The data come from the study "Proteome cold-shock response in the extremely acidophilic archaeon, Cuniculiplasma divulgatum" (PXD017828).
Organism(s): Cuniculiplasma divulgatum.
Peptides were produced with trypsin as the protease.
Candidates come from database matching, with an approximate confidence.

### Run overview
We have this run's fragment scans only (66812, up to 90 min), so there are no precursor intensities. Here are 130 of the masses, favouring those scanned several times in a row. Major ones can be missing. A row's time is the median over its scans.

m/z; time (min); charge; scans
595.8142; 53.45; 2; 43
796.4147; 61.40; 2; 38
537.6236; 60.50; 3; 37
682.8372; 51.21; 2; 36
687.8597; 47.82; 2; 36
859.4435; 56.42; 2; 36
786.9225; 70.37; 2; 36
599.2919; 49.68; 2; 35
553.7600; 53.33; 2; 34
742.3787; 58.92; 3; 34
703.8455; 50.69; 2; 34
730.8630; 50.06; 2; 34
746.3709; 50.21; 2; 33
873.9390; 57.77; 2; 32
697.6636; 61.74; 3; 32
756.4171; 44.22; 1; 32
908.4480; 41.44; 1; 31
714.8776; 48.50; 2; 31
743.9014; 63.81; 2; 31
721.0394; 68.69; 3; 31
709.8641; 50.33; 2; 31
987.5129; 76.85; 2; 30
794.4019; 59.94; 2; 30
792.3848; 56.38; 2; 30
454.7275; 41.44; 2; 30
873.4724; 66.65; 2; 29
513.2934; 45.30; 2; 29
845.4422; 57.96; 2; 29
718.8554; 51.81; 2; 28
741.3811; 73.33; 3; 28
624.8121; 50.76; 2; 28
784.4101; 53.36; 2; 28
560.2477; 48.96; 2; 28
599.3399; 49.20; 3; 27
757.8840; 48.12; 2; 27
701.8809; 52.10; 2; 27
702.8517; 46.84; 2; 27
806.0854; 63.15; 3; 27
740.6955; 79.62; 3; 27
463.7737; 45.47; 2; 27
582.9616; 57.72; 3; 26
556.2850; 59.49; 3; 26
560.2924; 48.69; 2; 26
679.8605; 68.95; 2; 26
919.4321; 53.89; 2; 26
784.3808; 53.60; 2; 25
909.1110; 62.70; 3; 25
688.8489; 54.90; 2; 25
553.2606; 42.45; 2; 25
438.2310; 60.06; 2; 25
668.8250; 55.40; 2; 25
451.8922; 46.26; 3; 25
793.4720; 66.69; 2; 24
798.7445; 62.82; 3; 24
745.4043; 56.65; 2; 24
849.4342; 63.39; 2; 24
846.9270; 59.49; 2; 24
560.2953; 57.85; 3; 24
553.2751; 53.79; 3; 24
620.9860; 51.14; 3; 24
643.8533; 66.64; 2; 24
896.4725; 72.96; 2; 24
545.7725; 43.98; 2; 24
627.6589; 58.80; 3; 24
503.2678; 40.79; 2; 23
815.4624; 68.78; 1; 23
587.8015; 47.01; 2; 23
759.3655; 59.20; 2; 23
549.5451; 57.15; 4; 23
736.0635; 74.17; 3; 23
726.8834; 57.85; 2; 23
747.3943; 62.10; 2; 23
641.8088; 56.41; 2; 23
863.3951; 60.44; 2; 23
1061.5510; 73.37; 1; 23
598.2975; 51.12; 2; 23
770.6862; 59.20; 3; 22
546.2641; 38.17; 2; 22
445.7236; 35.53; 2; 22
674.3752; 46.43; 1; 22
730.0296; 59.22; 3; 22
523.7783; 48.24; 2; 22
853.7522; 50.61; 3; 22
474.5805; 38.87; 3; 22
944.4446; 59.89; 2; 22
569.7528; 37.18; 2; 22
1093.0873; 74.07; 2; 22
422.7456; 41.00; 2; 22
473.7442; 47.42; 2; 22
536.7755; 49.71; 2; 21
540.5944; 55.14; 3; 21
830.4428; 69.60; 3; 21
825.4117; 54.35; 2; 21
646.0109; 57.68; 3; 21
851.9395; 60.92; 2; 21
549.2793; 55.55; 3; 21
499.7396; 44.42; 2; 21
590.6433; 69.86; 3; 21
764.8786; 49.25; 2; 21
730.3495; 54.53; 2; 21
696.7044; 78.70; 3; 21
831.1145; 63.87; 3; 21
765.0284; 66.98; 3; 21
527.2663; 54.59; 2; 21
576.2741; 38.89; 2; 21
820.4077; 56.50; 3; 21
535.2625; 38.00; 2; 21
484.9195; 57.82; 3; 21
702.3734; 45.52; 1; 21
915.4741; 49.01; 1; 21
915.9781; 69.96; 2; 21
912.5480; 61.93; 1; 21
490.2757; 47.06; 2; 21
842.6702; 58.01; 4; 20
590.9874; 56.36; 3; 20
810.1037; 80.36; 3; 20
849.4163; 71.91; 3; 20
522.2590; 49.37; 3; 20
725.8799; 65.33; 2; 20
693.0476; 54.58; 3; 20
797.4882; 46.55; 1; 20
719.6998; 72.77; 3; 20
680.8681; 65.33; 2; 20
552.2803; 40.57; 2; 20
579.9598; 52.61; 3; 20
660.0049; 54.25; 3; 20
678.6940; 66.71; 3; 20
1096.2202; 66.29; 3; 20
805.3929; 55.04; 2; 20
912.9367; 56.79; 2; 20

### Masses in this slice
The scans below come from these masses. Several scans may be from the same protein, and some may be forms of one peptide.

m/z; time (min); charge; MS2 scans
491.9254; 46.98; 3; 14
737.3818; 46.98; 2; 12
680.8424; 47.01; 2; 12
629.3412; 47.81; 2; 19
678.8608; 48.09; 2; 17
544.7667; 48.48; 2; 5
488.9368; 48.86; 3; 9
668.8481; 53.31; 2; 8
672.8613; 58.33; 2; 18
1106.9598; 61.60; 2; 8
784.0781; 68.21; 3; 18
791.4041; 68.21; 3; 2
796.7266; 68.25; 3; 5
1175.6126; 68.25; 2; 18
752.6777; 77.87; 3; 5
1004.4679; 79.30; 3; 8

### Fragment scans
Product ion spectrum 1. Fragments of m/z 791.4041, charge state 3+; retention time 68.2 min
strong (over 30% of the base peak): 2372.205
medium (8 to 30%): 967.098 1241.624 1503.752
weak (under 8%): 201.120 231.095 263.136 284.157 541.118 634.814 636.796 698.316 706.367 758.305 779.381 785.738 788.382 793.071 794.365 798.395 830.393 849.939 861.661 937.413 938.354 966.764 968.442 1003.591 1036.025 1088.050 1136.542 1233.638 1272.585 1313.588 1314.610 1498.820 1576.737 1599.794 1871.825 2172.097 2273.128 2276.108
Peptide matches:
1. VTTSDGIVGYGEAPTTLMTLPVK with a sodium ion in place of a proton (+21.982 Da) (unlocalised) (40%)
2. none of these (60%)
Source protein: Mandelate racemase subfamily of enolase superfamily enzyme (CPM_1948, A0A1N5WW01), if the peptide is right
Annotated peaks:
1003.591 → y9
1599.794 → y15
849.939 → y16 2+
1036.025 → y20 2+
2172.097 → y21
2273.128 → y22
201.120 → b2
1272.585 → b13
284.157 → b3-H2O
785.738 → precursor-NH3 3+
2372.205 → precursor

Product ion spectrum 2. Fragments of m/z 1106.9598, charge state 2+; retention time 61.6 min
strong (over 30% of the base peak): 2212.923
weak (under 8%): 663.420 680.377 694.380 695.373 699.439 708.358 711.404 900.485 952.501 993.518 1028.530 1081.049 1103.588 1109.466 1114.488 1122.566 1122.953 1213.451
Peptide matches:
1. AYSNGWYSDC(+57.02)VTADDFVDK (60%)
2. none of these (40%)
Source protein: Mandelate racemase subfamily of enolase superfamily enzyme (CPM_1948, A0A1N5WW01), if the peptide is right
Annotated peaks:
2212.923 → precursor

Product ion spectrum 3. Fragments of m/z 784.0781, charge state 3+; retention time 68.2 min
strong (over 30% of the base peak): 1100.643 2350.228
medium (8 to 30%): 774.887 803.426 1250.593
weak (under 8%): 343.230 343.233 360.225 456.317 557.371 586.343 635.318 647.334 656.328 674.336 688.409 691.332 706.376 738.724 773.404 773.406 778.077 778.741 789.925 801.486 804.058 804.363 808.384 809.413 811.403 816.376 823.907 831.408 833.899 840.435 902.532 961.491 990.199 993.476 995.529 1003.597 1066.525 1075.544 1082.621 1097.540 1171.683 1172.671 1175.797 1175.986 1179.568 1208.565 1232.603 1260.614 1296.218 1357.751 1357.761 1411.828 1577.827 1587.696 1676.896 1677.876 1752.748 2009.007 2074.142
Peptide matches:
1. VTTSDGIVGYGEAPTTLMTLPVK (99%)
Source protein: Mandelate racemase subfamily of enolase superfamily enzyme (CPM_1948, A0A1N5WW01)
Annotated peaks:
343.233 → y3
456.317 → y4
557.371 → y5
688.409 → y6
801.486 → y7
902.532 → y8
1003.597 → y9
1100.643 → y10
1171.683 → y11
586.343 → y11 2+
1357.751 → y13
1577.827 → y15
1676.896 → y16
1075.544 → y21 2+
674.336 → b7
773.404 → b8
993.476 → b10
1179.568 → b12
1250.593 → b13
1082.621 → y10-H2O
656.328 → b7-H2O
1232.603 → b13-H2O
778.077 → precursor-H2O 3+
2350.228 → precursor

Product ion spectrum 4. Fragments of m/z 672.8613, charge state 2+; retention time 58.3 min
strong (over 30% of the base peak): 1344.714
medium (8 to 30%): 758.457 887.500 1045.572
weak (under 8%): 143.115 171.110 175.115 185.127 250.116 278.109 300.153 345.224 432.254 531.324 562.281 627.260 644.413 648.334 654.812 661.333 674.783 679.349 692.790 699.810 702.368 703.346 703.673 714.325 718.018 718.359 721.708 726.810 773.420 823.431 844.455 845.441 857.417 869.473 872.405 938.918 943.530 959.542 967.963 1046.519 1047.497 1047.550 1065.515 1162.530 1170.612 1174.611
Peptide matches:
1. GLESAENIVSGLR (99%)
Source protein: Mandelate racemase subfamily of enolase superfamily enzyme (CPM_1948, A0A1N5WW01)
Annotated peaks:
345.224 → y3
432.254 → y4
531.324 → y5
644.413 → y6
758.457 → y7
887.500 → y8
1045.572 → y10
1174.611 → y11
171.110 → b2
300.153 → b3
1170.612 → b12
869.473 → y8-H2O
1344.714 → precursor

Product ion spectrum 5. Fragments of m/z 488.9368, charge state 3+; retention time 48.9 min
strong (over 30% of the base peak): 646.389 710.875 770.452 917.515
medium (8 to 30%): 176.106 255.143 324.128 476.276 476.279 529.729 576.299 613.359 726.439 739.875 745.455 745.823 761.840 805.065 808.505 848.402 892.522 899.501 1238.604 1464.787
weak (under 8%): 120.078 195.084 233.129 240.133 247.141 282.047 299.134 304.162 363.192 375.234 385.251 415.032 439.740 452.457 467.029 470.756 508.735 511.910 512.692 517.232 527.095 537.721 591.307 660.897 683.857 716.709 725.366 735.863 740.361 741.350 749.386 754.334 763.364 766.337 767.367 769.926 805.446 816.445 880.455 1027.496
Peptide matches:
1. IKEIEIYNVSEK (90%)
Source protein: Mandelate racemase subfamily of enolase superfamily enzyme (CPM_1948, A0A1N5WW01)
Annotated peaks:
363.192 → y3
576.299 → y5
613.359 → b5
726.439 → b6
1464.787 → precursor

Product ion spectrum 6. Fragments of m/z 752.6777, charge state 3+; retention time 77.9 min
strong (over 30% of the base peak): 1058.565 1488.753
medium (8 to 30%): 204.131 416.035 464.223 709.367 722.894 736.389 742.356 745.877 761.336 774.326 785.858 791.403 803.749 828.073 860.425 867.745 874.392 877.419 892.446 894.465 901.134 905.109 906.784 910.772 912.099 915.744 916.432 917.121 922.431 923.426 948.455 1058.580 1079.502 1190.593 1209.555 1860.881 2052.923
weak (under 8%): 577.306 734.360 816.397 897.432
Peptide matches:
1. SMEATSALSAVEMAC(+57.02)WDIVGK (60%)
2. none of these (40%)
Source protein: Mandelate racemase subfamily of enolase superfamily enzyme (CPM_1948, A0A1N5WW01), if the peptide is right
Annotated peaks:
204.131 → y2
877.419 → y7
948.455 → y8
1079.502 → y9
2052.923 → b19
816.397 → y15-H2O 2+

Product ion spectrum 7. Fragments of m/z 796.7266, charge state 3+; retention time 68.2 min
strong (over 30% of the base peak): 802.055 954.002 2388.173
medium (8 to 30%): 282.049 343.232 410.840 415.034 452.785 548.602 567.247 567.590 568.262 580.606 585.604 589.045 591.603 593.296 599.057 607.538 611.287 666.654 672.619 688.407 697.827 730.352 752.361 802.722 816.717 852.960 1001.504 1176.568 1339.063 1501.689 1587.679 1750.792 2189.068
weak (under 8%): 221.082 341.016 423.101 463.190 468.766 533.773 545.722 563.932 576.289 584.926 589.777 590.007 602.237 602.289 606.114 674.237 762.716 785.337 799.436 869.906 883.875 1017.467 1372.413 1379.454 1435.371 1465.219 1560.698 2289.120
Peptide matches:
1. VTTSDGIVGYGEAPTTLMTLPVK with a calcium ion in place of two protons (+37.947 Da); the site is not settled (35%)
2. none of these (65%)
Source protein: Mandelate racemase subfamily of enolase superfamily enzyme (CPM_1948, A0A1N5WW01), if the peptide is right
Annotated peaks:
343.232 → y3
688.407 → y6
2289.120 → y22
1587.679 → b16
2388.173 → precursor

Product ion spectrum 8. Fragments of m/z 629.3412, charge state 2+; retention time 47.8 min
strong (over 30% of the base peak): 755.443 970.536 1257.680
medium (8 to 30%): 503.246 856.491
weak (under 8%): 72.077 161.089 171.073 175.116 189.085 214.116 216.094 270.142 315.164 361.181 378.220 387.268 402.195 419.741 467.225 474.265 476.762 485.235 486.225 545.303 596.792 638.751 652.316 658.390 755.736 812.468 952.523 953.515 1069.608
Peptide matches:
1. STVNTPIALGER (99%)
Source protein: Mandelate racemase subfamily of enolase superfamily enzyme (CPM_1948, A0A1N5WW01)
Annotated peaks:
175.116 → y1
361.181 → y3
474.265 → y4
545.303 → y5
658.390 → y6
755.443 → y7
378.220 → y7 2+
856.491 → y8
970.536 → y9
1069.608 → y10
189.085 → b2
402.195 → b4
503.246 → b5
419.741 → y8-H2O 2+
952.523 → y9-H2O
953.515 → y9-NH3
476.762 → y9-H2O 2+
171.073 → b2-H2O
270.142 → b3-H2O
485.235 → b5-H2O
486.225 → b5-NH3
1257.680 → precursor
315.164 → internal-TVN

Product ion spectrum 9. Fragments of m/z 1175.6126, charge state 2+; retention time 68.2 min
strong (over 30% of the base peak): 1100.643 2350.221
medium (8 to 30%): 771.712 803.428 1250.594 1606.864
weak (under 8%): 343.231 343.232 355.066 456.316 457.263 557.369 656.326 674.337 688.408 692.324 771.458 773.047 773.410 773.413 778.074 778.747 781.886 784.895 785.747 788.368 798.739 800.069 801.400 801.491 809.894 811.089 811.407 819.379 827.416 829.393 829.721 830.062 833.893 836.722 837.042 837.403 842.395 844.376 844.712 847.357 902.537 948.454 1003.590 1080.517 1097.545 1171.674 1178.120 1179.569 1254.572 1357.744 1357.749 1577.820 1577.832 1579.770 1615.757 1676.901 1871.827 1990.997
The same neutral mass as scan 3, at another charge and at about the same time. Recurring here: that scan's y7, y8, y9, y10, y11, y13, y15 and y16.
Peptide matches:
1. VTTSDGIVGYGEAPTTLMTLPVK (99%)
Source protein: Mandelate racemase subfamily of enolase superfamily enzyme (CPM_1948, A0A1N5WW01)
Annotated peaks:
343.232 → y3
456.316 → y4
557.369 → y5
688.408 → y6
801.491 → y7
902.537 → y8
1003.590 → y9
1100.643 → y10
1171.674 → y11
1357.744 → y13
1577.820 → y15
1676.901 → y16
674.337 → b7
773.410 → b8
1179.569 → b12
1250.594 → b13
656.326 → b7-H2O
2350.221 → precursor

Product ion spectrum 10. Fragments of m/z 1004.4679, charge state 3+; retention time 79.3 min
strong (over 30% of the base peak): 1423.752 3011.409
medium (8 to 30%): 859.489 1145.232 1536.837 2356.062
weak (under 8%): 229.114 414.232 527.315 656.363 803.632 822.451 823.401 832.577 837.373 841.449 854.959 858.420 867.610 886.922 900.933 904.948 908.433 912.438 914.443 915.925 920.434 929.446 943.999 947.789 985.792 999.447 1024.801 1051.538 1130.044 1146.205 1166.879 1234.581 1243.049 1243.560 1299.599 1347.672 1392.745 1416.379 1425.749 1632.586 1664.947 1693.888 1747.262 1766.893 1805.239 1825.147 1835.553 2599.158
Peptide matches:
1. ATQILEPYDC(+57.02)FFFEEPLHPELEMR (60%)
2. none of these (40%)
Source protein: Mandelate racemase subfamily of enolase superfamily enzyme (CPM_1948, A0A1N5WW01), if the peptide is right
Annotated peaks:
2356.062 → y18
1243.049 → y19 2+
1299.599 → y20 2+
414.232 → b4
527.315 → b5
656.363 → b6
3011.409 → precursor
1243.560 → y19 2+ M+1

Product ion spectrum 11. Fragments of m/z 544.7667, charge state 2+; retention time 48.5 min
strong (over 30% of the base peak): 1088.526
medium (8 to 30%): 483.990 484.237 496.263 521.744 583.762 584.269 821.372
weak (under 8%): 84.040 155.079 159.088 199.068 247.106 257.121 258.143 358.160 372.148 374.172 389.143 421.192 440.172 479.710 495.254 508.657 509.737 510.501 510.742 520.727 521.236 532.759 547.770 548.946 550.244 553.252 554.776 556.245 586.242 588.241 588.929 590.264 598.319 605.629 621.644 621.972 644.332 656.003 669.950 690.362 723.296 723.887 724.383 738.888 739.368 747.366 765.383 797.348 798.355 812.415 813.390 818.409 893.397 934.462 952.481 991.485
Peptide matches:
1. PGLGIEMDEK (50%)
2. none of these (50%)
Source protein: Mandelate racemase subfamily of enolase superfamily enzyme (CPM_1948, A0A1N5WW01), if the peptide is right
Annotated peaks:
821.372 → y7
934.462 → y8
991.485 → y9
155.079 → b2
813.390 → b8
258.143 → y2-H2O
374.172 → y6-NH3 2+

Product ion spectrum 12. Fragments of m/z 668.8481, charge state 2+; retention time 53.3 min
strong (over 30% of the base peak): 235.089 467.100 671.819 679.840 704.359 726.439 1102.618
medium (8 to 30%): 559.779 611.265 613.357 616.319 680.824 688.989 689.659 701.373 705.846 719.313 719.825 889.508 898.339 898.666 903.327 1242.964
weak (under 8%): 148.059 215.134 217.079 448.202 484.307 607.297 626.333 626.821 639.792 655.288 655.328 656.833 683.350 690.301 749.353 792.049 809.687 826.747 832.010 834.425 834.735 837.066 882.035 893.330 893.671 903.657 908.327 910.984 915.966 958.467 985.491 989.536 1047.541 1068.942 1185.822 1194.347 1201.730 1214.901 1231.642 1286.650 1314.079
Relative to scan 5, the neutral mass is about 128.11 Da lighter. Shared peaks include scan 5's b5 and b6. Moved by the same mass: that scan's y3 to 235.089 (y2 here), y5 to 448.202 (y4 here).
Peptide matches:
1. IKEIEIYNVSE (99%)
Source protein: Mandelate racemase subfamily of enolase superfamily enzyme (CPM_1948, A0A1N5WW01)
Annotated peaks:
148.059 → y1
235.089 → y2
448.202 → y4
611.265 → y5
484.307 → b4
613.357 → b5
726.439 → b6
889.508 → b7
1102.618 → b9
217.079 → y2-H2O

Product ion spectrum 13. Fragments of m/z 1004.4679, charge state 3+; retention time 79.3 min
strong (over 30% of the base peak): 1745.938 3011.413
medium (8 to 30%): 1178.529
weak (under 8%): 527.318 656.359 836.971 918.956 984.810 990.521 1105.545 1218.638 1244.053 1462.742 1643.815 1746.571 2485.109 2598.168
Peptide matches:
1. ATQILEPYDC(+57.02)FFFEEPLHPELEMR (60%)
2. none of these (40%)
Source protein: Mandelate racemase subfamily of enolase superfamily enzyme (CPM_1948, A0A1N5WW01), if the peptide is right
Annotated peaks:
1178.529 → y18 2+
2485.109 → y19
2598.168 → y20
527.318 → b5
656.359 → b6
3011.413 → precursor

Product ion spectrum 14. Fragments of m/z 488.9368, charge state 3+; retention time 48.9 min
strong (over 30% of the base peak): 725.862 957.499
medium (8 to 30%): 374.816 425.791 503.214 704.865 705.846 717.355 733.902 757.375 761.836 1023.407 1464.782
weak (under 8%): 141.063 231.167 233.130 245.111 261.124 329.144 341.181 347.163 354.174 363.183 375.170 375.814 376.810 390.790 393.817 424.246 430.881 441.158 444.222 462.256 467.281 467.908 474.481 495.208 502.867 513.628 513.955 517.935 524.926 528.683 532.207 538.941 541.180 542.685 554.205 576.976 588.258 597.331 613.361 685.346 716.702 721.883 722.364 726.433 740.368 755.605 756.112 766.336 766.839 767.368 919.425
Same precursor as scan 5 and at about the same time. Recurring here: scan 5's b5, b6 and y3.
Peptide matches:
1. IKEIEIYNVSEK (90%)
Source protein: Mandelate racemase subfamily of enolase superfamily enzyme (CPM_1948, A0A1N5WW01)
Annotated peaks:
363.183 → y3
462.256 → y4
613.361 → b5
726.433 → b6
467.281 → b4-NH3

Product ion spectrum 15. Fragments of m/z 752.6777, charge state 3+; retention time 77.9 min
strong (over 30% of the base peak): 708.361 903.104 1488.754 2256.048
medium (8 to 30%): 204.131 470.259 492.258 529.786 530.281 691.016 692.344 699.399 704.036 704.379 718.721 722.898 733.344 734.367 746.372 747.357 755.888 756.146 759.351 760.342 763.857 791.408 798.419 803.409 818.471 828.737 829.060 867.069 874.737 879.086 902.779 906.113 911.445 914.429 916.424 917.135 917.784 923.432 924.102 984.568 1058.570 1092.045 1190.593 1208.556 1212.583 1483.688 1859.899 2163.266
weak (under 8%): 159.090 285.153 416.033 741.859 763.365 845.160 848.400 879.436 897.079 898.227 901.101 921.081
Peptide matches:
1. SMEATSALSAVEMAC(+57.02)WDIVGK (60%)
2. none of these (40%)
Source protein: Mandelate racemase subfamily of enolase superfamily enzyme (CPM_1948, A0A1N5WW01), if the peptide is right
Annotated peaks:
204.131 → y2
1208.556 → y10
733.344 → y13 2+
2256.048 → precursor
159.090 → imm W

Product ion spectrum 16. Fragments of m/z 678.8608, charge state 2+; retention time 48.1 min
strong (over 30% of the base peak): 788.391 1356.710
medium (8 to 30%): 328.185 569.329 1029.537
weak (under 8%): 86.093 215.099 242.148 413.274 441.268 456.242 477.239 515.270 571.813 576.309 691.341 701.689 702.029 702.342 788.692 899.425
Peptide matches:
1. VDIIQPDVTNSR (99%)
Source protein: Mandelate racemase subfamily of enolase superfamily enzyme (CPM_1948, A0A1N5WW01)
Annotated peaks:
477.239 → y4
576.309 → y5
691.341 → y6
788.391 → y7
1029.537 → y9
515.270 → y9 2+
571.813 → y10 2+
215.099 → b2
328.185 → b3
441.268 → b4
569.329 → b5
899.425 → y8-NH3
413.274 → a4
1356.710 → precursor
242.148 → internal-IQ

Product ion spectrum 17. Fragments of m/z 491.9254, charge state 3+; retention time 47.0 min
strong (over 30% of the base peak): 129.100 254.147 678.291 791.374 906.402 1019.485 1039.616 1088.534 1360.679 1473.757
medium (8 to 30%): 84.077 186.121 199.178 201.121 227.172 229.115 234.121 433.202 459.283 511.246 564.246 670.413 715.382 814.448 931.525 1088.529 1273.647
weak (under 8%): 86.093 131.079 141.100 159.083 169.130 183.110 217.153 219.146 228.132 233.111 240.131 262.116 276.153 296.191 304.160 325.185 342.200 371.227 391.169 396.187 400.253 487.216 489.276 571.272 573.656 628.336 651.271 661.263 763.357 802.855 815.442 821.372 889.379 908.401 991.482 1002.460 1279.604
Peptide matches:
1. LSGKPGLGIEMDEK (90%)
Source protein: Mandelate racemase subfamily of enolase superfamily enzyme (CPM_1948, A0A1N5WW01)
Annotated peaks:
276.153 → y2
651.271 → y5
821.372 → y7
991.482 → y9
1088.529 → y10
1273.647 → y12
1360.679 → y13
201.121 → b2
183.110 → b2-H2O
240.131 → b3-H2O
1473.757 → precursor

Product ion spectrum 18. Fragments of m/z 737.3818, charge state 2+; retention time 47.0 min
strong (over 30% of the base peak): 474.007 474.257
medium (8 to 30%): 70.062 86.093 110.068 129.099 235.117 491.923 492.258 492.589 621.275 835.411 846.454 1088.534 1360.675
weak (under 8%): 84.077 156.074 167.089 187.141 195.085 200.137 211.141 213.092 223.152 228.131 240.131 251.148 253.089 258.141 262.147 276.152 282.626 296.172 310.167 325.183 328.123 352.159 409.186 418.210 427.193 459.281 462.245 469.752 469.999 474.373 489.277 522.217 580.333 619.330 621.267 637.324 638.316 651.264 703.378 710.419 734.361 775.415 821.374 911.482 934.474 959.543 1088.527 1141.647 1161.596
The same neutral mass as scan 17, at another charge and at about the same time. Shared peaks include that scan's y2, y5, y7, y10 and y13.
Peptide matches:
1. LSGKPGLGIEMDEK (90%)
Source protein: Mandelate racemase subfamily of enolase superfamily enzyme (CPM_1948, A0A1N5WW01)
Annotated peaks:
276.152 → y2
522.217 → y4
651.264 → y5
821.374 → y7
1088.527 → y10
637.324 → y12 2+
1360.675 → y13
258.141 → b3
710.419 → b8
240.131 → b3-H2O

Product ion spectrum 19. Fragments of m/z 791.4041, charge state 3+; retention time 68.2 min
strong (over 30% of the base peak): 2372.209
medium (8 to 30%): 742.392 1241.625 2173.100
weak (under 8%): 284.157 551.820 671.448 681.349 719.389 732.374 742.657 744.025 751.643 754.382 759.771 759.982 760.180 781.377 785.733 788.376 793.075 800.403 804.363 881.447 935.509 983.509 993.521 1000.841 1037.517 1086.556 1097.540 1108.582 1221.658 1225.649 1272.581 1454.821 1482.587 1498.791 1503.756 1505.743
Peptide matches:
1. VTTSDGIVGYGEAPTTLMTLPVK and a sodium ion in place of a proton (+21.982 Da), position not fixed by the fragments (40%)
2. none of these (60%)
Source protein: Mandelate racemase subfamily of enolase superfamily enzyme (CPM_1948, A0A1N5WW01), if the peptide is right
Annotated peaks:
800.403 → y15 2+
1086.556 → y21 2+
1272.581 → b13
681.349 → y13-H2O 2+
983.509 → y19-H2O 2+
284.157 → b3-H2O
785.733 → precursor-NH3 3+
2372.209 → precursor

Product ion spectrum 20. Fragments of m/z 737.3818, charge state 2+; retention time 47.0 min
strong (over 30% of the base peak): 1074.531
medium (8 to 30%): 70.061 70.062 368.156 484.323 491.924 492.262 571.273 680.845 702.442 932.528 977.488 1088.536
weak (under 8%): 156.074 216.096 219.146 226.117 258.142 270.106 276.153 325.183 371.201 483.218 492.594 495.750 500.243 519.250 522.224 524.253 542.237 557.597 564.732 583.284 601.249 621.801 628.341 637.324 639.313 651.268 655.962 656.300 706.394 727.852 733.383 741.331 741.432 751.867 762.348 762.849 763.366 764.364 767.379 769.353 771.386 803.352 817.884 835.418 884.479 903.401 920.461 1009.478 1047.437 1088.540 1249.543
The same precursor as scan 18 and at about the same time. Recurring here: scan 18's b3, y2, y4, y5, y10 and y12 2+.
Peptide matches:
1. LSGKPGLGIEMDEK (90%)
Source protein: Mandelate racemase subfamily of enolase superfamily enzyme (CPM_1948, A0A1N5WW01)
Annotated peaks:
276.153 → y2
522.224 → y4
651.268 → y5
764.364 → y6
1088.536 → y10
637.324 → y12 2+
680.845 → y13 2+
258.142 → b3
803.352 → y7-H2O

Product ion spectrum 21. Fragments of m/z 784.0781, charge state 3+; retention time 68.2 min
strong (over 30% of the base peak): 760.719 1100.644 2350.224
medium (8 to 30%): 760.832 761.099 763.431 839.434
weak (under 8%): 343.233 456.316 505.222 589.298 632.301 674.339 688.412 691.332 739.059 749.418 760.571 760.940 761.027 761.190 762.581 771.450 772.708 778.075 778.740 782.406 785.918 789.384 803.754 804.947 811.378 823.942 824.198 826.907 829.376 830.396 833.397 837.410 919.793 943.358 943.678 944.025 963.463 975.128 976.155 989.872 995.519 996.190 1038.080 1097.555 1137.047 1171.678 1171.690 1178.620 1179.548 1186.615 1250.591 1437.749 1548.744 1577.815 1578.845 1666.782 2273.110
Same precursor as scan 3 and at about the same time. The peaks in common include scan 3's b12, b13, y3, y4, y6, y10, y11 and y15.
Peptide matches:
1. VTTSDGIVGYGEAPTTLMTLPVK (90%)
Source protein: Mandelate racemase subfamily of enolase superfamily enzyme (CPM_1948, A0A1N5WW01)
Annotated peaks:
343.233 → y3
456.316 → y4
688.412 → y6
1100.644 → y10
1171.678 → y11
1577.815 → y15
674.339 → b7
1179.548 → b12
1250.591 → b13
778.075 → precursor-H2O 3+
2350.224 → precursor

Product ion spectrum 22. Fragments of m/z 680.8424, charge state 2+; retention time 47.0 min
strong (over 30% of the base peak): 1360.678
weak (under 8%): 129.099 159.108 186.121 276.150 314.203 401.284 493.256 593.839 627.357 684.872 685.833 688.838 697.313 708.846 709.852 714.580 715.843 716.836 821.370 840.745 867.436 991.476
Relative to scan 17, the neutral mass is about 113.08 Da lighter. The peaks in common include scan 17's y2, y7 and y9.
Peptide matches:
1. SGKPGLGIEMDEK (70%)
2. none of these (30%)
Source protein: Mandelate racemase subfamily of enolase superfamily enzyme (CPM_1948, A0A1N5WW01), if the peptide is right
Annotated peaks:
276.150 → y2
821.370 → y7
991.476 → y9
1360.678 → precursor

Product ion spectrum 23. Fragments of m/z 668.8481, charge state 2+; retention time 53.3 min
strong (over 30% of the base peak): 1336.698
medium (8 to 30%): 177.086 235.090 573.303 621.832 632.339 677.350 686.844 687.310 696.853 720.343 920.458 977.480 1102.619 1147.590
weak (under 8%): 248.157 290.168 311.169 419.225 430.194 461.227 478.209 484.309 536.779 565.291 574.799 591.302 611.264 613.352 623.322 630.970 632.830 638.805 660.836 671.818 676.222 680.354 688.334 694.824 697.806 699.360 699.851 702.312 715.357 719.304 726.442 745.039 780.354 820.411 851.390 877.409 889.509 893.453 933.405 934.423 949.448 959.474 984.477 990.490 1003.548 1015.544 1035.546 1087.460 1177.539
The same precursor as scan 12 and at about the same time. The peaks in common include scan 12's b4, b5, b6, b7, b9, y2 and y5.
Peptide matches:
1. IKEIEIYNVSE (70%)
2. none of these (30%)
Source protein: Mandelate racemase subfamily of enolase superfamily enzyme (CPM_1948, A0A1N5WW01), if the peptide is right
Annotated peaks:
235.090 → y2
611.264 → y5
484.309 → b4
613.352 → b5
726.442 → b6
889.509 → b7
1003.548 → b8
1102.619 → b9
430.194 → y4-H2O
949.448 → y8-NH3
1336.698 → precursor

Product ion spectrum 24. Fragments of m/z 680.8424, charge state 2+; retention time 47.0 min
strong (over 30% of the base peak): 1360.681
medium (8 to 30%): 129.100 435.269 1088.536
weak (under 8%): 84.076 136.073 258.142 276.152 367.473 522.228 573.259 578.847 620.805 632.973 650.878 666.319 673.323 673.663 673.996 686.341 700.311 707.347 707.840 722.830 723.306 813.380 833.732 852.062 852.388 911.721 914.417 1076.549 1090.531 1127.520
Relative to scan 18, this peptide measures about 113.08 Da lighter. The peaks in common include that scan's y2, y4 and y10.
Peptide matches:
1. SGKPGLGIEMDEK (65%)
2. none of these (35%)
Source protein: Mandelate racemase subfamily of enolase superfamily enzyme (CPM_1948, A0A1N5WW01), if the peptide is right
Annotated peaks:
276.152 → y2
522.228 → y4
1088.536 → y10
258.142 → y2-H2O
1360.681 → precursor

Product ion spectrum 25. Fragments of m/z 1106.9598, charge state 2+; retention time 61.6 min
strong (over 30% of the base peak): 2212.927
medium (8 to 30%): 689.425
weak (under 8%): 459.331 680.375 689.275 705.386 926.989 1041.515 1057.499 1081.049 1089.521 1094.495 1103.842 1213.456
Peptide matches:
1. AYSNGWYSDC(+57.02)VTADDFVDK (60%)
2. none of these (40%)
Source protein: Mandelate racemase subfamily of enolase superfamily enzyme (CPM_1948, A0A1N5WW01), if the peptide is right
Annotated peaks:
2212.927 → precursor

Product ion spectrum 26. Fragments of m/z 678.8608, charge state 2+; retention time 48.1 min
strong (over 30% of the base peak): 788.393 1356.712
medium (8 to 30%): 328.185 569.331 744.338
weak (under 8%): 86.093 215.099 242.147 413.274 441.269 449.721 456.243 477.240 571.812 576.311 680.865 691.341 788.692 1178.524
Same precursor as scan 16 and at about the same time. Shared peaks include that scan's b3, b4, b5, y4, y5, y6, y7 and y10 2+.
Peptide matches:
1. VDIIQPDVTNSR (99%)
Source protein: Mandelate racemase subfamily of enolase superfamily enzyme (CPM_1948, A0A1N5WW01)
Annotated peaks:
477.240 → y4
576.311 → y5
691.341 → y6
788.393 → y7
571.812 → y10 2+
215.099 → b2
328.185 → b3
441.269 → b4
569.331 → b5
449.721 → y8-H2O 2+
413.274 → a4
1356.712 → precursor

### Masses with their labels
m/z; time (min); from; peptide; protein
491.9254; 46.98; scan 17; LSGKPGLGIEMDEK; Mandelate racemase subfamily of enolase superfamily enzyme (A0A1N5WW01)
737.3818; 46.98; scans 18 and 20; LSGKPGLGIEMDEK; Mandelate racemase subfamily of enolase superfamily enzyme (A0A1N5WW01)
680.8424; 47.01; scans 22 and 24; SGKPGLGIEMDEK (uncertain); Mandelate racemase subfamily of enolase superfamily enzyme (A0A1N5WW01), if the peptide is right
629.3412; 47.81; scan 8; STVNTPIALGER; Mandelate racemase subfamily of enolase superfamily enzyme (A0A1N5WW01)
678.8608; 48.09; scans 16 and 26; VDIIQPDVTNSR; Mandelate racemase subfamily of enolase superfamily enzyme (A0A1N5WW01)
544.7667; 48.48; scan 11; PGLGIEMDEK (uncertain); Mandelate racemase subfamily of enolase superfamily enzyme (A0A1N5WW01), if the peptide is right
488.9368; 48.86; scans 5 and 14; IKEIEIYNVSEK; Mandelate racemase subfamily of enolase superfamily enzyme (A0A1N5WW01)
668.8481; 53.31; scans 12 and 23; IKEIEIYNVSE; Mandelate racemase subfamily of enolase superfamily enzyme (A0A1N5WW01)
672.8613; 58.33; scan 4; GLESAENIVSGLR; Mandelate racemase subfamily of enolase superfamily enzyme (A0A1N5WW01)
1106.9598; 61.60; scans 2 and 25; AYSNGWYSDC(+57.02)VTADDFVDK (uncertain); Mandelate racemase subfamily of enolase superfamily enzyme (A0A1N5WW01), if the peptide is right
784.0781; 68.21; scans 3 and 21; VTTSDGIVGYGEAPTTLMTLPVK; Mandelate racemase subfamily of enolase superfamily enzyme (A0A1N5WW01)
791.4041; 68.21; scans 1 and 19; VTTSDGIVGYGEAPTTLMTLPVK with a sodium ion in place of a proton (+21.982 Da) (unlocalised) (only a guess); Mandelate racemase subfamily of enolase superfamily enzyme (A0A1N5WW01), if the peptide is right
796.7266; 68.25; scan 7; VTTSDGIVGYGEAPTTLMTLPVK plus a calcium ion in place of two protons (+37.947 Da), site not determined (only a guess); Mandelate racemase subfamily of enolase superfamily enzyme (A0A1N5WW01), if the peptide is right
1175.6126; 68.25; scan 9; VTTSDGIVGYGEAPTTLMTLPVK; Mandelate racemase subfamily of enolase superfamily enzyme (A0A1N5WW01)
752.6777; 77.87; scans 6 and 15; SMEATSALSAVEMAC(+57.02)WDIVGK (uncertain); Mandelate racemase subfamily of enolase superfamily enzyme (A0A1N5WW01), if the peptide is right
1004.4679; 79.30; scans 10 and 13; ATQILEPYDC(+57.02)FFFEEPLHPELEMR (uncertain); Mandelate racemase subfamily of enolase superfamily enzyme (A0A1N5WW01), if the peptide is right

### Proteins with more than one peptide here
- Scans 3, 4, 5, 8, 9, 12, 14, 16, 17, 18, 20, 21 and 26: 7 peptides of Mandelate racemase subfamily of enolase superfamily enzyme (CPM_1948, A0A1N5WW01). These scans cover residues 5-16, 33-55, 176-188, 242-253, 269-280 and 354-367 of its 402 residues. Scans 1, 2, 6, 7, 10, 11, 13, 15, 19, 22, 23, 24 and 25 may belong here too.